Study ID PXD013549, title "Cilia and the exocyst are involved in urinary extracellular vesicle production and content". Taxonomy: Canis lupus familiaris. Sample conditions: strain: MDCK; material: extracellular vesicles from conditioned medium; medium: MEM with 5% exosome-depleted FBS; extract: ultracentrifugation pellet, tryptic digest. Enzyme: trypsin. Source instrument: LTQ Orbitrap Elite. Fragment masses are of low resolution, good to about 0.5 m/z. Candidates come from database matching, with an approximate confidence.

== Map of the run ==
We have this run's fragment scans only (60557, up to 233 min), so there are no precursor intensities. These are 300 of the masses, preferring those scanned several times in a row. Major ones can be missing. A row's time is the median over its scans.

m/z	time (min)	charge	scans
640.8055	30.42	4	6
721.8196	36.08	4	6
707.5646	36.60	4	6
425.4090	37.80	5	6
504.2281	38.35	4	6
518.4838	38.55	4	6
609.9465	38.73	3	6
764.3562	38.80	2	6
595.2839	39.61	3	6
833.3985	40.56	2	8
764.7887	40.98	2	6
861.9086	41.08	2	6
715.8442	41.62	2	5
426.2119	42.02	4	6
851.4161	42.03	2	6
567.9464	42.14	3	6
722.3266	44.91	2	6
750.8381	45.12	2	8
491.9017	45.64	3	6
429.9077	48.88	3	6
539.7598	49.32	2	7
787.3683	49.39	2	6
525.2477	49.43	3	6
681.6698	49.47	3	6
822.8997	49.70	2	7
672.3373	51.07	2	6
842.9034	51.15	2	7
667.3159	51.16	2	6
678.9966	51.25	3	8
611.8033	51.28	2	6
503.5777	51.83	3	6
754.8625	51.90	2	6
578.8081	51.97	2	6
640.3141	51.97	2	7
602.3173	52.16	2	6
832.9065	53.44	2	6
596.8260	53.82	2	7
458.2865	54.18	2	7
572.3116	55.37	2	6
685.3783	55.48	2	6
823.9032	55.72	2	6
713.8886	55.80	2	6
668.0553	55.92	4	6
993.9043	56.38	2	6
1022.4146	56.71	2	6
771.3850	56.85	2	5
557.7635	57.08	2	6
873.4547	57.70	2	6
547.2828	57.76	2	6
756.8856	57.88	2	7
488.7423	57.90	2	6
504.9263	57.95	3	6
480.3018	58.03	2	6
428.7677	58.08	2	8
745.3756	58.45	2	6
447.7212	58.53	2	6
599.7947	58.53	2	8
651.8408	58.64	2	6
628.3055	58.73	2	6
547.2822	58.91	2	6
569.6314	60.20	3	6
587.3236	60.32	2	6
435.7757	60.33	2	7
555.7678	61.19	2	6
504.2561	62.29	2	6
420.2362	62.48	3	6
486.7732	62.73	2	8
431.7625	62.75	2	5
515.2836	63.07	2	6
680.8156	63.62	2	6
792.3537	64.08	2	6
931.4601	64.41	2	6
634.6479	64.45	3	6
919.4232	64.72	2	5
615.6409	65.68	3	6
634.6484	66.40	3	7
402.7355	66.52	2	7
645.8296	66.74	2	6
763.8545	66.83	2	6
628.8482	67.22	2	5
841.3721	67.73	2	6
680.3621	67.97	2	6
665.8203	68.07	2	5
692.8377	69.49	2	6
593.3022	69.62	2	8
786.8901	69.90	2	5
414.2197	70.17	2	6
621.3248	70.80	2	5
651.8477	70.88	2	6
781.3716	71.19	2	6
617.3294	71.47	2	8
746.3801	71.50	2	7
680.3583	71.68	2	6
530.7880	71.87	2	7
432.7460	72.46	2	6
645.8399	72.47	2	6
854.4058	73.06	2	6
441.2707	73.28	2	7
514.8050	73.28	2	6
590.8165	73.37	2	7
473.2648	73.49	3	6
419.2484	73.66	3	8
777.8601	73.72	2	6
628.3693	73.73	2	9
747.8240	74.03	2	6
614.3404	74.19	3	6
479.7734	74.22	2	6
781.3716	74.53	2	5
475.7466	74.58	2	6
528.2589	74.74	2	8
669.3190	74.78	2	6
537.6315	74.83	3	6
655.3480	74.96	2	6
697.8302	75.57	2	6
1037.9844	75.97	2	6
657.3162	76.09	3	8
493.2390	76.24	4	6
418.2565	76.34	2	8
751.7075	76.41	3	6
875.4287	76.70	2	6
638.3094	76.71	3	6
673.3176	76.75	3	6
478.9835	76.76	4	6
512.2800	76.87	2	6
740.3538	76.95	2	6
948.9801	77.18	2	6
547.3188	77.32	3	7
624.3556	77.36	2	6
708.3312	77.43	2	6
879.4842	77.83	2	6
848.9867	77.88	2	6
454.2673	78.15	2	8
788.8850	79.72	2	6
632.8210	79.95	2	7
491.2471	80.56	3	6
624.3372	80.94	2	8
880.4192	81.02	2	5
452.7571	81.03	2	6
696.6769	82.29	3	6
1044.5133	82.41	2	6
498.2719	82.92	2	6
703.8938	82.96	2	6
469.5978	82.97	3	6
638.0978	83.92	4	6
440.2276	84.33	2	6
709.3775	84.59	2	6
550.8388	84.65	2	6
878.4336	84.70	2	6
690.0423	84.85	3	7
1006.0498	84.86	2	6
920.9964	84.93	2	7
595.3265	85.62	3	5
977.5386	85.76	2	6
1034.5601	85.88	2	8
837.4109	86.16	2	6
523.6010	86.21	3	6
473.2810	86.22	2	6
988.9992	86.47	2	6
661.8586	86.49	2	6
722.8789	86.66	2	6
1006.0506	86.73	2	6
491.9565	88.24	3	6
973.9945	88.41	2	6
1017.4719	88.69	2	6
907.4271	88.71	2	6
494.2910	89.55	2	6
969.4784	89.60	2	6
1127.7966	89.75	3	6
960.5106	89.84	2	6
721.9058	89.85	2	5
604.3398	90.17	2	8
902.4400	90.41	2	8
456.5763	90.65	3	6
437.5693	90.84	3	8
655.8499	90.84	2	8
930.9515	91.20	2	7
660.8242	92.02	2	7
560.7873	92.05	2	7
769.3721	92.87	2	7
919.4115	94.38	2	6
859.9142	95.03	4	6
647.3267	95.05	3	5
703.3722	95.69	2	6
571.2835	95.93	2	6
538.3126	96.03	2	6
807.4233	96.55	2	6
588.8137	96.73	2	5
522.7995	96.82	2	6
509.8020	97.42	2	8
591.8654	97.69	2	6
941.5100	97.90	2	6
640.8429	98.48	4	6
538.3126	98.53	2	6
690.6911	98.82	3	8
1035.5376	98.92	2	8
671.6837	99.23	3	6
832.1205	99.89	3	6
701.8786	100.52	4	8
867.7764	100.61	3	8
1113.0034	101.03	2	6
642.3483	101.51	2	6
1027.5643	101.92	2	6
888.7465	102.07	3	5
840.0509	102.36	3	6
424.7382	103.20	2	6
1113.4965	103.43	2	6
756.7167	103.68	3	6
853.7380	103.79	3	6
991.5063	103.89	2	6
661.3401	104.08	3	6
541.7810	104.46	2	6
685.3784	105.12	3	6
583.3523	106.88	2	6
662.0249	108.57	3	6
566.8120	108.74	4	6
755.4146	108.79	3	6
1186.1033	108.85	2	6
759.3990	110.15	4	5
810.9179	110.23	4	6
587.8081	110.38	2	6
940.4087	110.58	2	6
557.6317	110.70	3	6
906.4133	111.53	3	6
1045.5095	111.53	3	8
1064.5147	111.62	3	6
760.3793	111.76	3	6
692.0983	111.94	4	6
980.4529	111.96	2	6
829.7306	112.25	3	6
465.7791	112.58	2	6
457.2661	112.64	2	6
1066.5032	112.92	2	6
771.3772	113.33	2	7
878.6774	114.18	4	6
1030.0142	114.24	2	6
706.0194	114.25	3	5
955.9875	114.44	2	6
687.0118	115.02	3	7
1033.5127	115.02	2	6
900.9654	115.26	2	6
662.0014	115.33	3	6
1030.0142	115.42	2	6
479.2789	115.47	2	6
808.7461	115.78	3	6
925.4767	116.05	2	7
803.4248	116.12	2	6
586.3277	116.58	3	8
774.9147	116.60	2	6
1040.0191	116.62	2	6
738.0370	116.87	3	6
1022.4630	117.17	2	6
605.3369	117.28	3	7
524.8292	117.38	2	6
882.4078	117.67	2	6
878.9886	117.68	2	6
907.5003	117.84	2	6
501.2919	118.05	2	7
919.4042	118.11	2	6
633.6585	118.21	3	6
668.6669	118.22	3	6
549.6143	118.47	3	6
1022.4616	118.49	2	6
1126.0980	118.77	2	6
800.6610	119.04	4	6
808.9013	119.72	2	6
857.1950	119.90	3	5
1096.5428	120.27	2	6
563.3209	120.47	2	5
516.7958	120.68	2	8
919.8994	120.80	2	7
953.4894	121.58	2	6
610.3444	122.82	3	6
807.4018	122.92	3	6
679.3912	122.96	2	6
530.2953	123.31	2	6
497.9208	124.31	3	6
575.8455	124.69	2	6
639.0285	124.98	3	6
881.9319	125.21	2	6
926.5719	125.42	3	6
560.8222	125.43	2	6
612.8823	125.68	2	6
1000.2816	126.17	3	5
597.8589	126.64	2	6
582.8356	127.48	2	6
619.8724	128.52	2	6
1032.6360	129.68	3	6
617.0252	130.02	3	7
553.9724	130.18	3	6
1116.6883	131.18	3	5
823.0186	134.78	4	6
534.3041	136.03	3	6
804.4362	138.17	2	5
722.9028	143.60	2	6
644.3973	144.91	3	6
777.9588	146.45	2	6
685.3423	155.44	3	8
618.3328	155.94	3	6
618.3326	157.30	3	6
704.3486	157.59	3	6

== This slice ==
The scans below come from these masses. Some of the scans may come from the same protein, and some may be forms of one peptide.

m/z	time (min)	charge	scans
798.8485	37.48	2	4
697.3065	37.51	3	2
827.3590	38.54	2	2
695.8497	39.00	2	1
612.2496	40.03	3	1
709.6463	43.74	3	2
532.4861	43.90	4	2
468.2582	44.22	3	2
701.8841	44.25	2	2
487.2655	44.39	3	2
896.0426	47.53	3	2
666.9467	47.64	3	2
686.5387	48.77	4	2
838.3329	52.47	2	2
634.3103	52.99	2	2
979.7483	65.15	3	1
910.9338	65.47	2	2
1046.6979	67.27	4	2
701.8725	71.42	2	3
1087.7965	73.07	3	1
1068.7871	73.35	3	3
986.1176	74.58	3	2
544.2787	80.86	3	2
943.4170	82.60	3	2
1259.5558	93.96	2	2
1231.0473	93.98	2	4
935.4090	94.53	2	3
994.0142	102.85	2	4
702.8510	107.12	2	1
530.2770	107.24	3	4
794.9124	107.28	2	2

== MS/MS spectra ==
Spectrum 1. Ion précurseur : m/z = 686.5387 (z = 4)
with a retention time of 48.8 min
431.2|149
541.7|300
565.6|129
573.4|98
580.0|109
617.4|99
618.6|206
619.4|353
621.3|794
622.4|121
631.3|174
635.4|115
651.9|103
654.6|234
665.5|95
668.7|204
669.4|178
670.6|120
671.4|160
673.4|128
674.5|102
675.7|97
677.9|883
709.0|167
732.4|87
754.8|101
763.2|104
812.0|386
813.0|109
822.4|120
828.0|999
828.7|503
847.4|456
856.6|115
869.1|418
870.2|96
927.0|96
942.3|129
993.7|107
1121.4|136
Assignments:
ion	m/z
y6	631.3
y13++	763.2
y14++	812.0
y14+++	541.7
y15++	869.1
y22+++	847.4
b8	822.4
Peptide candidates:
1) FGPTC[Carbamidomethyl]SGDK[Carbamidomethyl]NPC[Carbamidomethyl]EPNPC[Carbamidomethyl]HGAAPC[Carbamidomethyl]R | speculative, 25%
2) [Carbamidomethyl]-FGPTC[Carbamidomethyl]SGDKNPC[Carbamidomethyl]EPNPC[Carbamidomethyl]HGAAPC[Carbamidomethyl]R | speculative, 5%
Source protein: Agrin (AGRN, A0A8C0RWB1), if the peptide is right

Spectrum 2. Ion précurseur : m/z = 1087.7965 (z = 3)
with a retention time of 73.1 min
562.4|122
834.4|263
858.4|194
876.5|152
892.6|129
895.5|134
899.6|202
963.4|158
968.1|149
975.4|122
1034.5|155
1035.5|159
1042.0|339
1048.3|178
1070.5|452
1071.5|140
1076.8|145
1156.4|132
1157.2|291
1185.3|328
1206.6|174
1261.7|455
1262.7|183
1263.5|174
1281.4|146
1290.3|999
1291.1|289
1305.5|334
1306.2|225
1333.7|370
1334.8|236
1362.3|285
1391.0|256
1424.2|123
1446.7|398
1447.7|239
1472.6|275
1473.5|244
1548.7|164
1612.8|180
Assignments:
ion	m/z
y8	834.4
y9	963.4
y10	1034.5
y14	1446.7
y17++	895.5
y20++	1076.8
y21++	1156.4
y22++	1185.3
y24++	1290.3
y25++	1333.7
y26++	1391.0
y28+++	1035.5
b8-NH3	876.5
b16-H2O++	899.6
y14 iso1	1447.7
Peptide candidates:
1) ASC[Carbamidomethyl]YNSPLGC[Carbamidomethyl]C[Carbamidomethyl]SDGK[Carbamidomethyl]TPSLDAEGSNC[Carbamidomethyl]PATK | speculative, 25%
2) [Carbamidomethyl]-ASC[Carbamidomethyl]YNSPLGC[Carbamidomethyl]C[Carbamidomethyl]SDGKTPSLDAEGSNC[Carbamidomethyl]PATK | speculative, 5%
3) ASC[Carbamidomethyl]YNSPLGC[Carbamidomethyl]C[Carbamidomethyl]SDGKTPSLD[Carbamidomethyl]AEGSNC[Carbamidomethyl]PATK | speculative, 5%
Source protein: Agrin (AGRN, A0A8C0RWB1), if the peptide is right

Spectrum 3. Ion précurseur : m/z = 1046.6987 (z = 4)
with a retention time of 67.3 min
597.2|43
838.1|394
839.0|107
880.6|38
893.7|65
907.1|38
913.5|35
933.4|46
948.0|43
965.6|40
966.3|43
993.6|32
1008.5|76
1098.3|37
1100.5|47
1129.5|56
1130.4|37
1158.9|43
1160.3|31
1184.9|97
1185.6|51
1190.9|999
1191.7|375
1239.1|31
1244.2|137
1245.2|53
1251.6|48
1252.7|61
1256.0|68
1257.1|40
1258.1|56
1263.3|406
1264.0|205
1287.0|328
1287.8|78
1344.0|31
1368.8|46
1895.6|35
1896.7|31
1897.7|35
Assignments:
ion	m/z
y16++	838.1
y21++	1098.3
y24++	1251.6
y25+++	880.6
y26++	1368.8
y31+++	1129.5
y34+++	1244.2
y35+++	1263.3
y36+++	1287.0
b7-H2O	597.2
y33-H2O+++ or y33-NH3+++	1184.9
y33+++ or y11	1190.9
Peptide candidates:
1) GVGLAGC[Carbamidomethyl]PSSC[Carbamidomethyl]QC[Carbamidomethyl]NPHGSYSGTC[Carbamidomethyl]DPTTGQC[Carbamidomethyl]SC[Carbamidomethyl]RPGVGGLK | good, 90%
Source protein: Agrin (AGRN, A0A8C0RWB1)

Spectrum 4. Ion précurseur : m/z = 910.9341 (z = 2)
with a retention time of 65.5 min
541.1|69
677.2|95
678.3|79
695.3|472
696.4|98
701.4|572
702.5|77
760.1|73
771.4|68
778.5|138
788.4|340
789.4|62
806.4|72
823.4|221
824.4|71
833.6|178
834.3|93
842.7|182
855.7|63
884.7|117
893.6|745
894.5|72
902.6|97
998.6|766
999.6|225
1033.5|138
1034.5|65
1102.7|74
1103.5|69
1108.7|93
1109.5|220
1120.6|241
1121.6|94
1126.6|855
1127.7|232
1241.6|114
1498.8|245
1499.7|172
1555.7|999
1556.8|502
Assignments:
ion	m/z
y6	701.4
y7	788.4
y9	998.6
y10	1126.6
y11	1241.6
y13	1498.8
y14	1555.7
y14++	778.5
y15++	842.7
b6	695.3
b7	823.4
b9	1033.5
b10	1120.6
y7-NH3	771.4
y10-H2O	1108.7
y10-NH3	1109.5
y15-H2O++	833.6
b6-H2O	677.2
b7-NH3	806.4
b10-H2O	1102.7
b6 iso1	696.4
y6 iso1	702.5
y7 iso1	789.4
b7 iso1	824.4
y9 iso1	999.6
b9 iso1	1034.5
b10 iso1	1121.6
y10 iso1	1127.7
y13 iso1	1499.7
y14 iso1	1556.8
Peptide candidates:
1) HQGPC[Carbamidomethyl]DQPLSPC[Carbamidomethyl]LGVR | firm, 99%
Source protein: Agrin (AGRN, A0A8C0RWB1)

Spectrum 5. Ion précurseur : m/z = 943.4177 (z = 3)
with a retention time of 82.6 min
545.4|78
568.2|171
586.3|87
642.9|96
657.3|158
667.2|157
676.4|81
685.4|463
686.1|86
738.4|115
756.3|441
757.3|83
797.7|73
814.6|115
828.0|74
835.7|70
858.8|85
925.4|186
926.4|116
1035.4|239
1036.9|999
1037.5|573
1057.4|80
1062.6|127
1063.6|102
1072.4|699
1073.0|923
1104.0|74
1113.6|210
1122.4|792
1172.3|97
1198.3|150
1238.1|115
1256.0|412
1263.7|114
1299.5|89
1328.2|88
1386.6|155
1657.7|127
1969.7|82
Assignments:
ion	m/z
y4	545.4
y8	1035.4
y10	1299.5
y11	1386.6
y15++	858.8
y18++	1036.9
y19++	1072.4
y20++	1122.4
y23++	1256.0
b6	586.3
b7	685.4
b8	756.3
b21++	1062.6
b24++	1263.7
b6-H2O	568.2
b7-H2O	667.2
b8-H2O	738.4
a7	657.3
b8 iso1	757.3
Peptide candidates:
1) SAC[Carbamidomethyl]PAVVAPVC[Carbamidomethyl]GSDASTYSNEC[Carbamidomethyl]ELQR | good, 90%
Source protein: Agrin (AGRN, A0A8C0RWB1)

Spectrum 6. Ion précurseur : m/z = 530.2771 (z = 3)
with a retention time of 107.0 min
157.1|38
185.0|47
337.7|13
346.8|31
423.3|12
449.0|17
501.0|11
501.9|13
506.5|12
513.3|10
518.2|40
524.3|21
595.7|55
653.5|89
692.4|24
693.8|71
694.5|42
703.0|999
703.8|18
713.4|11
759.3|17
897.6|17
Assignments:
ion	m/z
y3	423.3
y6	692.4
y6++	346.8
y10++	595.7
y11++	653.5
y12++	703.0
b2	185.0
b8	897.6
y12-H2O++	693.8
Peptide candidates:
1) AIVDVHFDPATTFR | firm, 99%
Source protein: Agrin (AGRN, A0A8C0RWB1)

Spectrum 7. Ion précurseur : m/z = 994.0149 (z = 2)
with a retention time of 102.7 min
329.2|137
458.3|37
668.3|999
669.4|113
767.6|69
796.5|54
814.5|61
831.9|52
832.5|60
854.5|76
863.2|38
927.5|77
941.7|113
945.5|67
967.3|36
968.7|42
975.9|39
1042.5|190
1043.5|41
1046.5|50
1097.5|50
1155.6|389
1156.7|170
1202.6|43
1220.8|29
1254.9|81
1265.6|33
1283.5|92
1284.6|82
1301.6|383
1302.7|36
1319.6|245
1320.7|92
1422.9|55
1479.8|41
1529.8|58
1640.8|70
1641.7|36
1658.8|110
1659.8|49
Assignments:
ion	m/z
y3	329.2
y4	458.3
y6	668.3
y7	767.6
y8	854.5
y9	941.7
y10	1042.5
y11	1155.6
y12	1254.9
y14	1422.9
y15	1479.8
y18++	863.2
b9	832.5
b10	945.5
b11	1046.5
b13	1220.8
b14	1319.6
b16	1529.8
b17	1658.8
b9-H2O	814.5
b10-H2O	927.5
b13-H2O	1202.6
b14-H2O	1301.6
b17-H2O	1640.8
y6 iso1	669.4
y10 iso1	1043.5
y11 iso1	1156.7
b14-H2O iso1	1302.7
b14 iso1	1320.7
b17-H2O iso1	1641.7
b17 iso1	1659.8
Peptide candidates:
1) FDTGSGPAVLTSSVPIEPGR | firm, 99%
Source protein: Agrin (AGRN, A0A8C0RWB1)

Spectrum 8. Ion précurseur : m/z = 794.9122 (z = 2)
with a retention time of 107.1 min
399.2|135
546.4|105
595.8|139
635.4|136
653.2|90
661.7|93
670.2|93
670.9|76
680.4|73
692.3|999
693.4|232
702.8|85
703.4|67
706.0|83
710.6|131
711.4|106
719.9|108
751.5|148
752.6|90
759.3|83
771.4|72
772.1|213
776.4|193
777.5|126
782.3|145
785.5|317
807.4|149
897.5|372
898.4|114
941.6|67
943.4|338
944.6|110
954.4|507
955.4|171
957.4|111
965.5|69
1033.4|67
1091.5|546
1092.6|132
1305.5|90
Same neutral mass as scan 6, at another charge and at about the same time. Recurring here: that scan's b8, y6, y10++, y11++ and y12++.
Assignments:
ion	m/z
y6	692.3
y7	807.4
y8	954.4
y9	1091.5
y9++	546.4
y10++	595.8
y11	1305.5
y11++	653.2
y12++	702.8
b4	399.2
b6	635.4
b7	782.3
b8	897.5
parent-H2O++	785.5
y6 iso1	693.4
b8 iso1	898.4
y8 iso1	955.4
y9 iso1	1092.6
Peptide candidates:
1) AIVDVHFDPATTFR | firm, 99%
Source protein: Agrin (AGRN, A0A8C0RWB1)

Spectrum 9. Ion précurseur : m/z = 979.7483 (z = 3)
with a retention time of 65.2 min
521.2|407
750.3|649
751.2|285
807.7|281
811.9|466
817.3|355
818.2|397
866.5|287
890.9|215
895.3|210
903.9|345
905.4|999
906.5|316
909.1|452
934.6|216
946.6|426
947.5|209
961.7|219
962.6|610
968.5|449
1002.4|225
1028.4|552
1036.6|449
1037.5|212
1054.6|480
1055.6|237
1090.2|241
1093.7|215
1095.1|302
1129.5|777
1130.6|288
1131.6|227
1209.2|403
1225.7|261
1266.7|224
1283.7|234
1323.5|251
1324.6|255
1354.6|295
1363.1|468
Assignments:
ion	m/z
y3	521.2
y5	750.3
y7	1028.4
y8	1129.5
y9	1266.7
y10	1323.5
y14++	903.9
y20++	1225.7
y22++	1363.1
y22+++	909.1
b14++	807.7
b21++	1209.2
y5 iso1	751.2
y8 iso1	1130.6
y10 iso1	1324.6
Peptide candidates:
1) VIC[Carbamidomethyl]DGAYRPVC[Carbamidomethyl]AHDGHTYDNDC[Carbamidomethyl]WR | good, 90%
Source protein: Agrin (AGRN, A0A8C0RWB1)

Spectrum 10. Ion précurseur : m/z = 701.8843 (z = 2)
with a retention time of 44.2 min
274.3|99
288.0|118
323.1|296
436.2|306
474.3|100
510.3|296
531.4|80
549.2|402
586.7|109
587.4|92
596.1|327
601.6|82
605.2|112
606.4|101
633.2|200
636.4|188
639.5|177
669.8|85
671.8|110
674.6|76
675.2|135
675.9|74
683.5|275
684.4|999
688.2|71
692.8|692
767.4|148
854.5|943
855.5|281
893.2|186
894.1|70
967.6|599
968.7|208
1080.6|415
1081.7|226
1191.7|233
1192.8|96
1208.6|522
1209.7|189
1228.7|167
Assignments:
ion	m/z
y2	274.3
y4	510.3
y5	639.5
y6	767.4
y7	854.5
y8	967.6
y9	1080.6
y10	1208.6
y10++	605.2
b3	323.1
b4	436.2
b5	549.2
b6	636.4
b11	1228.7
y10-NH3	1191.7
y10-H2O++	596.1
b5-H2O	531.4
parent-H2O++	692.8
y7 iso1	855.5
y8 iso1	968.7
y9 iso1	1081.7
y10-NH3 iso1	1192.8
y10 iso1	1209.7
Peptide candidates:
1) GHQLLSQEHVVR | firm, 99%
Source protein: Agrin (AGRN, A0A8C0RWB1)

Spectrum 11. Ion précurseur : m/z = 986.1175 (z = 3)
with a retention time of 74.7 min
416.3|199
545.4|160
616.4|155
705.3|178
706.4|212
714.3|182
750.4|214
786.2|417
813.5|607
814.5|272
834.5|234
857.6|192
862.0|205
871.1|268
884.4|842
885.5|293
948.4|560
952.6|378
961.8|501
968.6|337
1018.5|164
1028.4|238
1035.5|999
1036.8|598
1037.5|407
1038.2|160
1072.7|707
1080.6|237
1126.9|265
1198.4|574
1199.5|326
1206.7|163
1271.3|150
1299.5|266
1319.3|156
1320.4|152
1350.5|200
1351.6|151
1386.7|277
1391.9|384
Compared with scan 5, the neutral mass is about 128.10 Da heavier. The peaks in common include that scan's y4, y8, y10, y11, y18++ and y19++. Moved by the same mass, divided by the ion's charge: that scan's b6 to 714.3 (b7 here), b7 to 813.5 (b8 here), b8 to 884.4 (b9 here), b21++ to 1126.9 (b22++ here).
Assignments:
ion	m/z
y3	416.3
y4	545.4
y5	705.3
y6	834.5
y7	948.4
y8	1035.5
y9	1198.4
y10	1299.5
y11	1386.7
y18++	1036.8
y19++	1072.7
b7	714.3
b8	813.5
b9	884.4
b11	1080.6
b15++	750.4
b16++	786.2
b19++	961.8
b22++	1126.9
b23++	1206.7
b24++	1271.3
b26++	1391.9
b18-H2O++	871.1
b19-H2O++	952.6
b8 iso1	814.5
b9 iso1	885.5
y9 iso1	1199.5
Peptide candidates:
1) KSAC[Carbamidomethyl]PAVVAPVC[Carbamidomethyl]GSDASTYSNEC[Carbamidomethyl]ELQR | firm, 99%
Source protein: Agrin (AGRN, A0A8C0RWB1)

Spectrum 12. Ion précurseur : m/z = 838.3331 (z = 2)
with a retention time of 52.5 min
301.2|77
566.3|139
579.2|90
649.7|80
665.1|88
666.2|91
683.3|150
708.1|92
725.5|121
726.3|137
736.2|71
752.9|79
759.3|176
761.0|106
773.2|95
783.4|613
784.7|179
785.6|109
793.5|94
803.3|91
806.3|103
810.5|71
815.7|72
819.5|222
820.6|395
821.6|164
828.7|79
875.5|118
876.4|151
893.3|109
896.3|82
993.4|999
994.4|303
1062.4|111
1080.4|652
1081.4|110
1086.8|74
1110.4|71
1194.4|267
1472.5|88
Assignments:
ion	m/z
y5	566.3
y6	726.3
y7	783.4
y8	896.3
y9	993.4
y10	1080.4
y11	1194.4
y13++	759.3
y14++	803.3
b6	683.3
b8	893.3
b10	1110.4
b13	1472.5
y10-H2O	1062.4
b5-NH3	579.2
b6-H2O	665.1
b6-NH3	666.2
b8-H2O	875.5
b8-NH3	876.4
y9 iso1	994.4
y10 iso1	1081.4
Peptide candidates:
1) ASC[Carbamidomethyl]YNSPLGC[Carbamidomethyl]C[Carbamidomethyl]SDGK | firm, 99%
Source protein: Agrin (AGRN, A0A8C0RWB1)

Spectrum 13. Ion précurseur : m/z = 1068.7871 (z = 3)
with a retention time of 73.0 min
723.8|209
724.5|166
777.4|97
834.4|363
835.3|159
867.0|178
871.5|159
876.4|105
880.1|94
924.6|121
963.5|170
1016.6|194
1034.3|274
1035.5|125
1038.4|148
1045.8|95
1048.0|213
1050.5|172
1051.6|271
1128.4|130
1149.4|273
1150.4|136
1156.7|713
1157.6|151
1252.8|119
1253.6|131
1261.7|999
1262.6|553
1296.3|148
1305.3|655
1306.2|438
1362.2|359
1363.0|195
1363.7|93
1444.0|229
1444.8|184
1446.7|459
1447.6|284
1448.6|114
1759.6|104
Assignments:
ion	m/z
y7	777.4
y8	834.4
y9	963.5
y10	1034.3
y11	1149.4
y12	1262.6
y14	1446.7
y14++	723.8
y17++	867.0
y18++	924.6
y20++	1048.0
y21++	1128.4
y22++	1156.7
y24++	1261.7
y25++	1305.3
y26++	1362.2
b16++	880.1
y24-H2O++	1252.8
y25-H2O++	1296.3
b8-NH3	876.4
y27++ or b27++	1444.0
y8 iso1	835.3
y10 iso1	1035.5
y11 iso1	1150.4
y14 iso1	1447.6
Peptide candidates:
1) ASC[Carbamidomethyl]YNSPLGC[Carbamidomethyl]C[Carbamidomethyl]SDGKTPSLDAEGSNC[Carbamidomethyl]PATK | firm, 99%
Source protein: Agrin (AGRN, A0A8C0RWB1)

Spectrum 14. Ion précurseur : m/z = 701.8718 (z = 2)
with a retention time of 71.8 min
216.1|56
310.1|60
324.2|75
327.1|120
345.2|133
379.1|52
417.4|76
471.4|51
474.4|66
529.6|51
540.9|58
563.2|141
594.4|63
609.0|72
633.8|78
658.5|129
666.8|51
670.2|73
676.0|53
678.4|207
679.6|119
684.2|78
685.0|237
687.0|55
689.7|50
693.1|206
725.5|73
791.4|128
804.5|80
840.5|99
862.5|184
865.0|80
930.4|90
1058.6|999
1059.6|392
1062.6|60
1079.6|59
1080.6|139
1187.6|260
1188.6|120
Assignments:
ion	m/z
y4	563.2
y5	678.4
y6	791.4
y7	862.5
y9	1058.6
y10	1187.6
y11++	658.5
b2	216.1
b3	345.2
b7	725.5
b8	840.5
b9++	471.4
b3-H2O	327.1
parent-H2O++	693.1
y5 iso1	679.6
y9 iso1	1059.6
y10 iso1	1188.6
Peptide candidates:
1) SKEPVALDTWTR | firm, 99%
Source protein: Agrin (AGRN, A0A8C0RWB1)

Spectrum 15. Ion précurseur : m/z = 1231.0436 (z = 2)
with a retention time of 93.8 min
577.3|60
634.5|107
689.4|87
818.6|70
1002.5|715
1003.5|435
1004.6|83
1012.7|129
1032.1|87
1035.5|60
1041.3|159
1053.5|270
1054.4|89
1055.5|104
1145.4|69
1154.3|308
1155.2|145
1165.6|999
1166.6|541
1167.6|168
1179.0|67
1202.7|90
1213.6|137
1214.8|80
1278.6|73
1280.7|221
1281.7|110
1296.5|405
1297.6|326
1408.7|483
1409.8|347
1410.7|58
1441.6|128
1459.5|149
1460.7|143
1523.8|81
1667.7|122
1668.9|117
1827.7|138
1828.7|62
Assignments:
ion	m/z
y5	689.4
y6	818.6
y8	1002.5
y9	1165.6
y10	1280.7
y12	1408.7
y13	1523.8
y15	1667.7
y16	1827.7
y18++	1012.7
y19++	1041.3
y21++	1154.3
y22++	1202.7
b7	634.5
b11	1053.5
b14	1296.5
b15	1459.5
y19-H2O++	1032.1
b11-H2O	1035.5
b14-H2O	1278.6
b15-H2O	1441.6
y8 iso1	1003.5
b11 iso1	1054.4
y9 iso1	1166.6
y10 iso1	1281.7
b14 iso1	1297.6
y12 iso1	1409.8
b15 iso1	1460.7
y15 iso1	1668.9
y16 iso1	1828.7
Peptide candidates:
1) GPPEGPVC[Carbamidomethyl]GSDGADYPSEC[Carbamidomethyl]QLLR | firm, 99%
Source protein: Agrin (AGRN, A0A8C0RWB1)

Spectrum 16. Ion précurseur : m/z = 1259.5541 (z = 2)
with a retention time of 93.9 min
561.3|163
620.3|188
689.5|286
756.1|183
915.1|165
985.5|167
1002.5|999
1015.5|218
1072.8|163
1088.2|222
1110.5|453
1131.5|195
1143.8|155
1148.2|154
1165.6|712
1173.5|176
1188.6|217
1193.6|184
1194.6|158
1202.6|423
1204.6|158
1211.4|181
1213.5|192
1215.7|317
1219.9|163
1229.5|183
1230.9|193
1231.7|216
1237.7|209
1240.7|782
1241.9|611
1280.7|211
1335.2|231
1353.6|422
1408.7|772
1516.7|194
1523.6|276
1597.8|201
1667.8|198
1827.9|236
Assignments:
ion	m/z
y5	689.5
y8	1002.5
y9	1165.6
y10	1280.7
y12	1408.7
y13	1523.6
y15	1667.8
y16	1827.9
y22++	1202.6
b11	1110.5
b14	1353.6
b15	1516.7
y8-NH3	985.5
y22-H2O++	1193.6
Peptide candidates:
1) [Carbamidomethyl]-GPPEGPVC[Carbamidomethyl]GSDGADYPSEC[Carbamidomethyl]QLLR | speculative, 35%
Source protein: Agrin (AGRN, A0A8C0RWB1), if the peptide is right

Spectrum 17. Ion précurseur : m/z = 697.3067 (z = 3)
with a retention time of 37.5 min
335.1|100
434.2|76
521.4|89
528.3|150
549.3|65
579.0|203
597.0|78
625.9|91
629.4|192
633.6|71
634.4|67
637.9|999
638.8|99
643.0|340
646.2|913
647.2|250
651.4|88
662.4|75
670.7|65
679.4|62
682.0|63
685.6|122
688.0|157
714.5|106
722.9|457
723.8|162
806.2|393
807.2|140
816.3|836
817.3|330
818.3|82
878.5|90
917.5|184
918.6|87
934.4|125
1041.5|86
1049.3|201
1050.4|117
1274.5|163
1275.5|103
Assignments:
ion	m/z
y2	335.1
y3	434.2
y4	549.3
y5	646.2
y6	806.2
y7	934.4
y8	1049.3
y10	1274.5
y10++	637.9
b5	528.3
b7	816.3
b9	1041.5
b9++	521.4
b10++	579.0
b11++	643.0
b12++	722.9
b15++	878.5
y5 iso1	647.2
y6 iso1	807.2
b7 iso1	817.3
y8 iso1	1050.4
y10 iso1	1275.5
Peptide candidates:
1) VRSGQC[Carbamidomethyl]QPQDQC[Carbamidomethyl]PDVC[Carbamidomethyl]R | firm, 99%
Source protein: Agrin (AGRN, A0A8C0RWB1)

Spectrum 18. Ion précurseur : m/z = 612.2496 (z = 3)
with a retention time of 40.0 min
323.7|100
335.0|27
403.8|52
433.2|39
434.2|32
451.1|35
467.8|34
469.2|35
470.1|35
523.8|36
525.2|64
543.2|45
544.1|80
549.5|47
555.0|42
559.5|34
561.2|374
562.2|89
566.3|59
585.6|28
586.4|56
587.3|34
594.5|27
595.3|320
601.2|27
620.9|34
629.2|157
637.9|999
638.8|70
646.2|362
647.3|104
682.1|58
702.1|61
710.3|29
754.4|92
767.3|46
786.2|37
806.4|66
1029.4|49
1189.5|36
Relative to scan 17, the neutral mass is about 255.17 Da lighter. Shared peaks include scan 17's y2, y5, y6 and y10++. Moved by the same mass, divided by the ion's charge: scan 17's b7 to 561.2 (b5 here), b9 to 786.2 (b7 here), b10++ to 451.1 (b8++ here), b12++ to 595.3 (b10++ here).
Assignments:
ion	m/z
y2	335.0
y5	646.2
y5++	323.7
y6	806.4
y6++	403.8
y7++	467.8
y8++	525.2
y10++	637.9
b4	433.2
b5	561.2
b7	786.2
b8++	451.1
b9	1029.4
b10	1189.5
b10++	595.3
b5-H2O	543.2
b5-NH3	544.1
b5 iso1	562.2
y5 iso1	647.3
Peptide candidates:
1) SGQC[Carbamidomethyl]QPQDQC[Carbamidomethyl]PDVC[Carbamidomethyl]R | firm, 99%
Source protein: Agrin (AGRN, A0A8C0RWB1)

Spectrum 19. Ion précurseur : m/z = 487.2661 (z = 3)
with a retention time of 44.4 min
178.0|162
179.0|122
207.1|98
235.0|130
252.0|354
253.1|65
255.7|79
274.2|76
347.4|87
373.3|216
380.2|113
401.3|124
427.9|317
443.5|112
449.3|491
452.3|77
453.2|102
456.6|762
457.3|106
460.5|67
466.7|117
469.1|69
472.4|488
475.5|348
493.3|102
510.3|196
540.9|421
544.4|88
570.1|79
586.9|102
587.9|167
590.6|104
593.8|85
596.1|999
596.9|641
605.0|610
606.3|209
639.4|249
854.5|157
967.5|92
Relative to scan 10, this peptide measures about 57.02 Da heavier. Shared peaks include that scan's y2, y4, y5, y7, y8 and y10++. Moved by the same mass: that scan's b3 to 380.2, b4 to 493.3, b5 to 606.3.
Assignments:
ion	m/z
y2	274.2
y3	373.3
y4	510.3
y4++	255.7
y5	639.4
y7	854.5
y7++	427.9
y8	967.5
y9++	540.9
y10++	605.0
b2	252.0
b3	380.2
b4	493.3
b5	606.3
b6++	347.4
b9++	544.4
b10++	593.8
Peptide candidates:
1) GH[Carbamidomethyl]QLLSQEHVVR | tentative, 50%
2) [Carbamidomethyl]-GHQLLSQEHVVR | speculative, 20%
Source protein: Agrin (AGRN, A0A8C0RWB1), if the peptide is right

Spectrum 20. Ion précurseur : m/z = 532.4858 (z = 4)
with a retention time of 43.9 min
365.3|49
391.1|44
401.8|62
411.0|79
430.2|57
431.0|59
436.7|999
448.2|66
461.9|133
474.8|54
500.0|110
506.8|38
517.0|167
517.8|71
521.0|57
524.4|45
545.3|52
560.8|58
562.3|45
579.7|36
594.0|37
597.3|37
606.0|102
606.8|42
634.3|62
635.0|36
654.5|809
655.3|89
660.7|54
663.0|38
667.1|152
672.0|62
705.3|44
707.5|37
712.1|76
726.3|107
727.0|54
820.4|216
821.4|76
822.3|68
Assignments:
ion	m/z
y8++	461.9
y10++	606.0
y11++	654.5
y11+++	436.7
y17+++	667.1
b3	391.1
b4	448.2
b5	545.3
b6	705.3
b7	820.4
b4-H2O	430.2
b7 iso1	821.4
Peptide candidates:
1) KFDGPC[Carbamidomethyl]DPC[Carbamidomethyl]QGTHHDLSR | good, 90%
Source protein: Agrin (AGRN, A0A8C0RWB1)

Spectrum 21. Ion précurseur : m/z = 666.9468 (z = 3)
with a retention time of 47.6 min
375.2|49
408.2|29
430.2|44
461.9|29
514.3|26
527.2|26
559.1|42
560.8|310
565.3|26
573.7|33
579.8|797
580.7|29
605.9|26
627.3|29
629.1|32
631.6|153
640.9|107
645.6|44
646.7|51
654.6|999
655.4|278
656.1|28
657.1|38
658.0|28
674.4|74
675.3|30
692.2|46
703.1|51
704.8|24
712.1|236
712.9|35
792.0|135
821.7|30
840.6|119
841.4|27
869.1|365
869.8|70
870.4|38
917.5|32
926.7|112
Against scan 20, this peptide measures about 128.10 Da lighter. The peaks in common include scan 20's y8++, y10++ and y11++. Moved by the same mass: that scan's b7 to 692.2 (b6 here).
Assignments:
ion	m/z
y3	375.2
y5	627.3
y8++	461.9
y10++	605.9
y11++	654.6
y12++	712.1
y13++	792.0
y14++	840.6
y14+++	560.8
y15++	869.1
y15+++	579.8
y16++	926.7
b6	692.2
Peptide candidates:
1) FDGPC[Carbamidomethyl]DPC[Carbamidomethyl]QGTHHDLSR | firm, 99%
Source protein: Agrin (AGRN, A0A8C0RWB1)

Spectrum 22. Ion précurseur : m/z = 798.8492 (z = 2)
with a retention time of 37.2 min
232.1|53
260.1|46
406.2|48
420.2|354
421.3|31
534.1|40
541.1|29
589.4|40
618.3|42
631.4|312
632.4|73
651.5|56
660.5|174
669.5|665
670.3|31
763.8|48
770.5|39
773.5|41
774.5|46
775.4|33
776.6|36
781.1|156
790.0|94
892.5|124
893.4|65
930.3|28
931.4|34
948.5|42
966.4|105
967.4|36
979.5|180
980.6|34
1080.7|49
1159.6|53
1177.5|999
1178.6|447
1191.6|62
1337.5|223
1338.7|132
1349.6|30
Assignments:
ion	m/z
y4	406.2
y7	631.4
y9	892.5
y10	979.5
y11	1080.7
y12	1177.5
y12++	589.4
y13	1337.5
y13++	669.5
b2	260.1
b3	420.2
b5	618.3
b8	966.4
b11	1191.6
b13	1349.6
y8-H2O	773.5
y8-NH3	774.5
y12-H2O	1159.6
y13-H2O++	660.5
b8-H2O	948.5
a2	232.1
parent-H2O++	790.0
b3 iso1	421.3
y7 iso1	632.4
y9 iso1	893.4
b8 iso1	967.4
y10 iso1	980.6
y12 iso1	1178.6
y13 iso1	1338.7
Peptide candidates:
1) C[Carbamidomethyl]VC[Carbamidomethyl]PTSTC[Carbamidomethyl]PGASATK | firm, 99%
Source protein: Agrin (AGRN, A0A8C0RWB1)

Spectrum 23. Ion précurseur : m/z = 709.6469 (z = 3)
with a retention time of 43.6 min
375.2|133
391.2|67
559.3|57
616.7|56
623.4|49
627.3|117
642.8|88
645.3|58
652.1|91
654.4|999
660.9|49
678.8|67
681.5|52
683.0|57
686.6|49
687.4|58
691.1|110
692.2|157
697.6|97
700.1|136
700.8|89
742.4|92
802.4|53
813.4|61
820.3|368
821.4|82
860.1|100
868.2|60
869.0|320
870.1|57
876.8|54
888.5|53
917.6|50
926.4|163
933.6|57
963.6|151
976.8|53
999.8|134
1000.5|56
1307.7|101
Same neutral mass as scan 20, in a different charge state and at about the same time. Recurring here: that scan's b3, b7 and y11++.
Assignments:
ion	m/z
y3	375.2
y5	627.3
y11	1307.7
y11++	654.4
y15++	869.0
y16++	926.4
y17++	999.8
b3	391.2
b7	820.3
b15++	876.8
b16++	933.6
b17++	976.8
y11-H2O++	645.3
y15-H2O++	860.1
b6-H2O	687.4
b7-H2O	802.4
b7 iso1	821.4
Peptide candidates:
1) KFDGPC[Carbamidomethyl]DPC[Carbamidomethyl]QGTHHDLSR | firm, 99%
Source protein: Agrin (AGRN, A0A8C0RWB1)

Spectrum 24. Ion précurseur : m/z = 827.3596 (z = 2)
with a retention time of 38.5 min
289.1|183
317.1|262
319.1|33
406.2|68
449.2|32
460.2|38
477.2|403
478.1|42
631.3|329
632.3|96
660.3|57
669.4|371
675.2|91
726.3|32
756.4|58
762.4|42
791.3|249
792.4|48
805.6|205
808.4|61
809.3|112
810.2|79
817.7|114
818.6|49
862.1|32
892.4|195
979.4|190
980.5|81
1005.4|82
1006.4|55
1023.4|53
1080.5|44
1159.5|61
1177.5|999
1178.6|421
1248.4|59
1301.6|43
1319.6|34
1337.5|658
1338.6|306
Relative to scan 22, this peptide measures about 57.02 Da heavier. The peaks in common include that scan's y4, y7, y9, y10, y11, y12, y13 and y13++. Shifted by that mass: scan 22's b2 to 317.1, b5 to 675.2, b8 to 1023.4, b11 to 1248.4.
Assignments:
ion	m/z
y3	319.1
y4	406.2
y7	631.3
y8	791.3
y9	892.4
y10	979.4
y11	1080.5
y12	1177.5
y13	1337.5
y13++	669.4
b2	317.1
b5	675.2
b8	1023.4
b11	1248.4
y5-NH3	460.2
y12-H2O	1159.5
y13-H2O	1319.6
y13-H2O++	660.3
b8-H2O	1005.4
a2	289.1
a3	449.2
y5 or b3	477.2
y7 iso1	632.3
y8 iso1	792.4
y10 iso1	980.5
b8-H2O iso1	1006.4
y12 iso1	1178.6
y13 iso1	1338.6
Peptide candidates:
1) [Carbamidomethyl]-C[Carbamidomethyl]VC[Carbamidomethyl]PTSTC[Carbamidomethyl]PGASATK | fair, 70%
Source protein: Agrin (AGRN, A0A8C0RWB1), if the peptide is right

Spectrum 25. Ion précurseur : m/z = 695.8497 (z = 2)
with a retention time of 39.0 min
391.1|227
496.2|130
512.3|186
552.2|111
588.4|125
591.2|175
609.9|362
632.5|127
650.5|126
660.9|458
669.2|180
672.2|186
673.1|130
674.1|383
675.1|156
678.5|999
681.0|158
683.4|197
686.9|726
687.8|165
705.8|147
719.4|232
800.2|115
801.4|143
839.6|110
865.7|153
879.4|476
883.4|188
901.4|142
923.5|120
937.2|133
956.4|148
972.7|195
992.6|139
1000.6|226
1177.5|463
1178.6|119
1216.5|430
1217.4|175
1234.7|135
Assignments:
ion	m/z
y3	391.1
y5	591.2
y6	719.4
y7	879.4
y8	992.6
y11	1177.5
b6	512.3
b7	672.2
b8	800.2
b9	901.4
b10	1000.6
b12	1216.5
b9-H2O	883.4
parent-H2O++	686.9
y11 iso1	1178.6
b12 iso1	1217.4
Peptide candidates:
1) GRGGAIC[Carbamidomethyl]QTVSER | firm, 99%
Source protein: Agrin (AGRN, A0A8C0RWB1)

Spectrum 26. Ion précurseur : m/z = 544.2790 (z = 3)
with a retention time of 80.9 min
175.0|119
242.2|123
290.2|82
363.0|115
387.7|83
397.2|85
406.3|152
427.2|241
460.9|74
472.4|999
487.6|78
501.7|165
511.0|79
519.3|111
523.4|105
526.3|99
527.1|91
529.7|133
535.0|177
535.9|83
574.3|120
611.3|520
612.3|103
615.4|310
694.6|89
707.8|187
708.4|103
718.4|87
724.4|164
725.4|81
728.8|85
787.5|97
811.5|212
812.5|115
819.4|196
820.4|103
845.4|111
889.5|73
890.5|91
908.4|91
Assignments:
ion	m/z
y1	175.0
y2	290.2
y3	427.2
y5	611.3
y6	724.4
y7	811.5
y7++	406.3
y11++	615.4
y13++	707.8
y13+++	472.4
b6	574.3
b14++	728.8
b9-H2O	889.5
y5 iso1	612.3
y6 iso1	725.4
y7 iso1	812.5
Peptide candidates:
1) TDGKGDFVSLALHDR | firm, 99%
Source protein: Agrin (AGRN, A0A8C0RWB1)

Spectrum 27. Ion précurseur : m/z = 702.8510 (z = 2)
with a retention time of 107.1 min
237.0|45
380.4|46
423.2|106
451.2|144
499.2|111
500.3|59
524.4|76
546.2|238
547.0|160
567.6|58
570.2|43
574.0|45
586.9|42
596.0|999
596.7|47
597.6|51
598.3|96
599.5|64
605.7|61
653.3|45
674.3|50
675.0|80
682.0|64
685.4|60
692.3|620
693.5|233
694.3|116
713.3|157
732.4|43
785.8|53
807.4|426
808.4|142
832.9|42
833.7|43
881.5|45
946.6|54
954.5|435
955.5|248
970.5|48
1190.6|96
Against scan 6, this peptide measures about 184.12 Da lighter. Recurring here: that scan's y3, y6, y10++ and y11++. Shifted by that mass: that scan's b8 to 713.3 (b6 here).
Assignments:
ion	m/z
y3	423.2
y4	524.4
y6	692.3
y7	807.4
y8	954.5
y9++	546.2
y10	1190.6
y10++	596.0
y11++	653.3
b4	451.2
b5	598.3
b6	713.3
b8	881.5
y6-H2O	674.3
y10-H2O++	586.9
a5	570.2
a6	685.4
y6 iso1	693.5
y7 iso1	808.4
y8 iso1	955.5
Peptide candidates:
1) VDVHFDPATTFR | firm, 99%
Source protein: Agrin (AGRN, A0A8C0RWB1)

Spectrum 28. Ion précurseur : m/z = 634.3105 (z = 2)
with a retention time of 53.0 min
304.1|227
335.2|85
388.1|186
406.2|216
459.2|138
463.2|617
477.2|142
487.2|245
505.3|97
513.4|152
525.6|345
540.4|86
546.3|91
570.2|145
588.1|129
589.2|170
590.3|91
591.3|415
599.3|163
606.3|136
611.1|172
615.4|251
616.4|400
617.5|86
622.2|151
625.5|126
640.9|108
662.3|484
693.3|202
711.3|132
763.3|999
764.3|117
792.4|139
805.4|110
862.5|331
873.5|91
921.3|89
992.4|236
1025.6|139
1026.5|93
Assignments:
ion	m/z
y2	335.2
y4	463.2
y5	591.3
y6	662.3
y7	763.3
y8	862.5
y9	1025.6
y9++	513.4
b4	505.3
b5	606.3
b7	805.4
b4-H2O	487.2
a4	477.2
b3-H2O or y3-H2O	388.1
y3 or b3	406.2
parent-H2O++	625.5
y7 iso1	764.3
y9 iso1	1026.5
Peptide candidates:
1) ELYVTAQGAC[Carbamidomethyl]R | firm, 99%
Source protein: Agrin (AGRN, A0A8C0RWB1)

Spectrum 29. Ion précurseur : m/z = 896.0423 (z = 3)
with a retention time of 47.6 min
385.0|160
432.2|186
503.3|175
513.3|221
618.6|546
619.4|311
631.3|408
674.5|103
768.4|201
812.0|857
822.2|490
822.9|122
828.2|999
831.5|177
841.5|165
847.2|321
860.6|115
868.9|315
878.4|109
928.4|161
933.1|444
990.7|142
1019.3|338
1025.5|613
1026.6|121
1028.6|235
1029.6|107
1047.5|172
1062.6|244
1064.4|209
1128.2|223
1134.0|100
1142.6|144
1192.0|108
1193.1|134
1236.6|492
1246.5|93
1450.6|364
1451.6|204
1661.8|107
Assignments:
ion	m/z
y3	432.2
y4	503.3
y6	631.3
y7	768.4
y7++	385.0
y8	928.4
y9	1025.5
y9++	513.3
y11	1236.6
y11++	618.6
y14++	812.0
y15++	868.9
y16++	933.1
y17++	990.7
y19++	1062.6
y20++	1142.6
y21++	1193.1
y22+++	828.2
y23+++	847.2
b8	822.2
b10	1064.4
b13	1450.6
b15	1661.8
b15++	831.5
b18++	1028.6
b21++	1128.2
y12-H2O++	674.5
y18++ or b18-H2O++	1019.3
y9 iso1	1026.6
b13 iso1	1451.6
Peptide candidates:
1) FGPTC[Carbamidomethyl]SGDKNPC[Carbamidomethyl]EPNPC[Carbamidomethyl]HGAAPC[Carbamidomethyl]R | firm, 99%
Source protein: Agrin (AGRN, A0A8C0RWB1)

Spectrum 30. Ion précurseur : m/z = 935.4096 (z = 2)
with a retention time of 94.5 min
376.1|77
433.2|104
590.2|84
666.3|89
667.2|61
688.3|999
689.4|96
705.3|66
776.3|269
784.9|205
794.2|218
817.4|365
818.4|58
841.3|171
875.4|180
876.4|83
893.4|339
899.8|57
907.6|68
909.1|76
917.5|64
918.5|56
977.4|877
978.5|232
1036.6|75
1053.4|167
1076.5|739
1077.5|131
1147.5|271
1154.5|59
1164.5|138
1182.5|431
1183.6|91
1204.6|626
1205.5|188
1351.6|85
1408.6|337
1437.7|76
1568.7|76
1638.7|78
Assignments:
ion	m/z
y4	376.1
y5	433.2
y8	688.3
y9	817.4
y10	977.4
y11	1076.5
y12	1147.5
y13	1204.6
y14	1351.6
y15	1408.6
y16	1568.7
y16++	784.9
y17++	841.3
b6	666.3
b8	794.2
b9	893.4
b10	1053.4
b11	1182.5
b14	1437.7
b17	1638.7
b7-H2O	705.3
b8-H2O	776.3
b9-H2O	875.4
b11-H2O	1164.5
a11	1154.5
y8 iso1	689.4
y9 iso1	818.4
b9-H2O iso1	876.4
y10 iso1	978.5
y11 iso1	1077.5
b11 iso1	1183.6
y13 iso1	1205.5
Peptide candidates:
1) GMLC[Carbamidomethyl]GFGAVC[Carbamidomethyl]EPSAGGSGR | firm, 99%
Source protein: Agrin (AGRN, A0A8C0RWB1)

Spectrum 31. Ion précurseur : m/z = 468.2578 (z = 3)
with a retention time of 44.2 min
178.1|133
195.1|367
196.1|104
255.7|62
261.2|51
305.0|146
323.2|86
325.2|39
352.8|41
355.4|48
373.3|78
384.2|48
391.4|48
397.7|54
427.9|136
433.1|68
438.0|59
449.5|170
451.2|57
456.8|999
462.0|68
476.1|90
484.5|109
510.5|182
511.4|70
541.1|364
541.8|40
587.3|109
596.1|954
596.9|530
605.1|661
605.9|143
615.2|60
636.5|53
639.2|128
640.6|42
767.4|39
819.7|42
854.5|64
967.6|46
The same neutral mass as scan 10, at another charge and at about the same time. Shared peaks include that scan's b3, b6, y4, y5, y6, y7, y8 and y10++.
Assignments:
ion	m/z
y3	373.3
y4	510.5
y4++	255.7
y5	639.2
y6	767.4
y6++	384.2
y7	854.5
y7++	427.9
y8	967.6
y8++	484.5
y9++	541.1
y10++	605.1
y11+++	449.5
b2	195.1
b3	323.2
b6	636.5
b11-H2O++	605.9
y4 iso1	511.4
Peptide candidates:
1) GHQLLSQEHVVR | firm, 99%
Source protein: Agrin (AGRN, A0A8C0RWB1)

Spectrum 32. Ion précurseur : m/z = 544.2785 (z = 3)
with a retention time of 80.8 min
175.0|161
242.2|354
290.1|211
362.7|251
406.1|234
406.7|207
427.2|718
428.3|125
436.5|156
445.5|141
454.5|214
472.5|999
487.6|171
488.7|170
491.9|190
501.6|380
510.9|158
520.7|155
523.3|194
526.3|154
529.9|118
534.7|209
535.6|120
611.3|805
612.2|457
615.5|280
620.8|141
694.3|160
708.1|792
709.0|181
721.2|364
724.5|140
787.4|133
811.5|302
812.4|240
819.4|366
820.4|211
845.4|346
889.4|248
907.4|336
Same precursor as scan 26 and at about the same time. The peaks in common include that scan's y3, y5, y6, y7, y7++, y11++, y13++ and y13+++.
Assignments:
ion	m/z
y1	175.0
y2	290.1
y3	427.2
y5	611.3
y6	724.5
y6++	362.7
y7	811.5
y7++	406.1
y11++	615.5
y13++	708.1
y13+++	472.5
b7	721.2
b9	907.4
b9++	454.5
y4-NH3	523.3
b9-H2O	889.4
b10++ or y14+++	510.9
y3 iso1	428.3
Peptide candidates:
1) TDGKGDFVSLALHDR | firm, 99%
Source protein: Agrin (AGRN, A0A8C0RWB1)

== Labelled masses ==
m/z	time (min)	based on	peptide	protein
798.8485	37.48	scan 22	C[Carbamidomethyl]VC[Carbamidomethyl]PTSTC[Carbamidomethyl]PGASATK	AGRN
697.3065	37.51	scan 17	VRSGQC[Carbamidomethyl]QPQDQC[Carbamidomethyl]PDVC[Carbamidomethyl]R	AGRN
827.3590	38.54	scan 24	[Carbamidomethyl]-C[Carbamidomethyl]VC[Carbamidomethyl]PTSTC[Carbamidomethyl]PGASATK (uncertain)	AGRN, if the peptide is right
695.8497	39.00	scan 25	GRGGAIC[Carbamidomethyl]QTVSER	AGRN
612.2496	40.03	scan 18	SGQC[Carbamidomethyl]QPQDQC[Carbamidomethyl]PDVC[Carbamidomethyl]R	AGRN
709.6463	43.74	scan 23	KFDGPC[Carbamidomethyl]DPC[Carbamidomethyl]QGTHHDLSR	AGRN
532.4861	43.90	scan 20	KFDGPC[Carbamidomethyl]DPC[Carbamidomethyl]QGTHHDLSR	AGRN
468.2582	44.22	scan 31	GHQLLSQEHVVR	AGRN
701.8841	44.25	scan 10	GHQLLSQEHVVR	AGRN
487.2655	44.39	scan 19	GH[Carbamidomethyl]QLLSQEHVVR (uncertain)	AGRN, if the peptide is right
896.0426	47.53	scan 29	FGPTC[Carbamidomethyl]SGDKNPC[Carbamidomethyl]EPNPC[Carbamidomethyl]HGAAPC[Carbamidomethyl]R	AGRN
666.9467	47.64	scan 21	FDGPC[Carbamidomethyl]DPC[Carbamidomethyl]QGTHHDLSR	AGRN
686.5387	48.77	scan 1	FGPTC[Carbamidomethyl]SGDK[Carbamidomethyl]NPC[Carbamidomethyl]EPNPC[Carbamidomethyl]HGAAPC[Carbamidomethyl]R (only a guess)	AGRN, if the peptide is right
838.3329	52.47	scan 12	ASC[Carbamidomethyl]YNSPLGC[Carbamidomethyl]C[Carbamidomethyl]SDGK	AGRN
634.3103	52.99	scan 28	ELYVTAQGAC[Carbamidomethyl]R	AGRN
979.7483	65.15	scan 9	VIC[Carbamidomethyl]DGAYRPVC[Carbamidomethyl]AHDGHTYDNDC[Carbamidomethyl]WR	AGRN
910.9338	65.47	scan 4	HQGPC[Carbamidomethyl]DQPLSPC[Carbamidomethyl]LGVR	AGRN
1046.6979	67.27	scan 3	GVGLAGC[Carbamidomethyl]PSSC[Carbamidomethyl]QC[Carbamidomethyl]NPHGSYSGTC[Carbamidomethyl]DPTTGQC[Carbamidomethyl]SC[Carbamidomethyl]RPGVGGLK	AGRN
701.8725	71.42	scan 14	SKEPVALDTWTR	AGRN
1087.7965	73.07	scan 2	ASC[Carbamidomethyl]YNSPLGC[Carbamidomethyl]C[Carbamidomethyl]SDGK[Carbamidomethyl]TPSLDAEGSNC[Carbamidomethyl]PATK (only a guess)	AGRN, if the peptide is right
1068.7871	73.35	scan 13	ASC[Carbamidomethyl]YNSPLGC[Carbamidomethyl]C[Carbamidomethyl]SDGKTPSLDAEGSNC[Carbamidomethyl]PATK	AGRN
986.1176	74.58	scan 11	KSAC[Carbamidomethyl]PAVVAPVC[Carbamidomethyl]GSDASTYSNEC[Carbamidomethyl]ELQR	AGRN
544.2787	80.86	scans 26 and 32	TDGKGDFVSLALHDR	AGRN
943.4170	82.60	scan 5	SAC[Carbamidomethyl]PAVVAPVC[Carbamidomethyl]GSDASTYSNEC[Carbamidomethyl]ELQR	AGRN
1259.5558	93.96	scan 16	[Carbamidomethyl]-GPPEGPVC[Carbamidomethyl]GSDGADYPSEC[Carbamidomethyl]QLLR (only a guess)	AGRN, if the peptide is right
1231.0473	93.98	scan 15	GPPEGPVC[Carbamidomethyl]GSDGADYPSEC[Carbamidomethyl]QLLR	AGRN
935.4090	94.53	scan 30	GMLC[Carbamidomethyl]GFGAVC[Carbamidomethyl]EPSAGGSGR	AGRN
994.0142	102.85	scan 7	FDTGSGPAVLTSSVPIEPGR	AGRN
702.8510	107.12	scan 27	VDVHFDPATTFR	AGRN
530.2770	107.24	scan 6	AIVDVHFDPATTFR	AGRN
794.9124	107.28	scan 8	AIVDVHFDPATTFR	AGRN

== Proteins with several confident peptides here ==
- Scans 3, 4, 5, 6, 7, 8, 9, 10, 11, 12, 13, 14, 15, 17, 18, 20, 21, 22, 23, 25, 26, 27, 28, 29, 30, 31 and 32: 23 peptides of Agrin (AGRN, A0A8C0RWB1). These scans cover residues 195-213, 220-246, 299-321, 333-350, 405-421, 440-463, 478-493, 762-772, 804-843, 942-956, 1122-1151, 1221-1234, 1454-1473, 1601-1624, 1638-1650, 1704-1718, 1735-1746 and 1815-1826 of its 2065 residues. Scans 1, 2, 16, 19 and 24 may belong here too.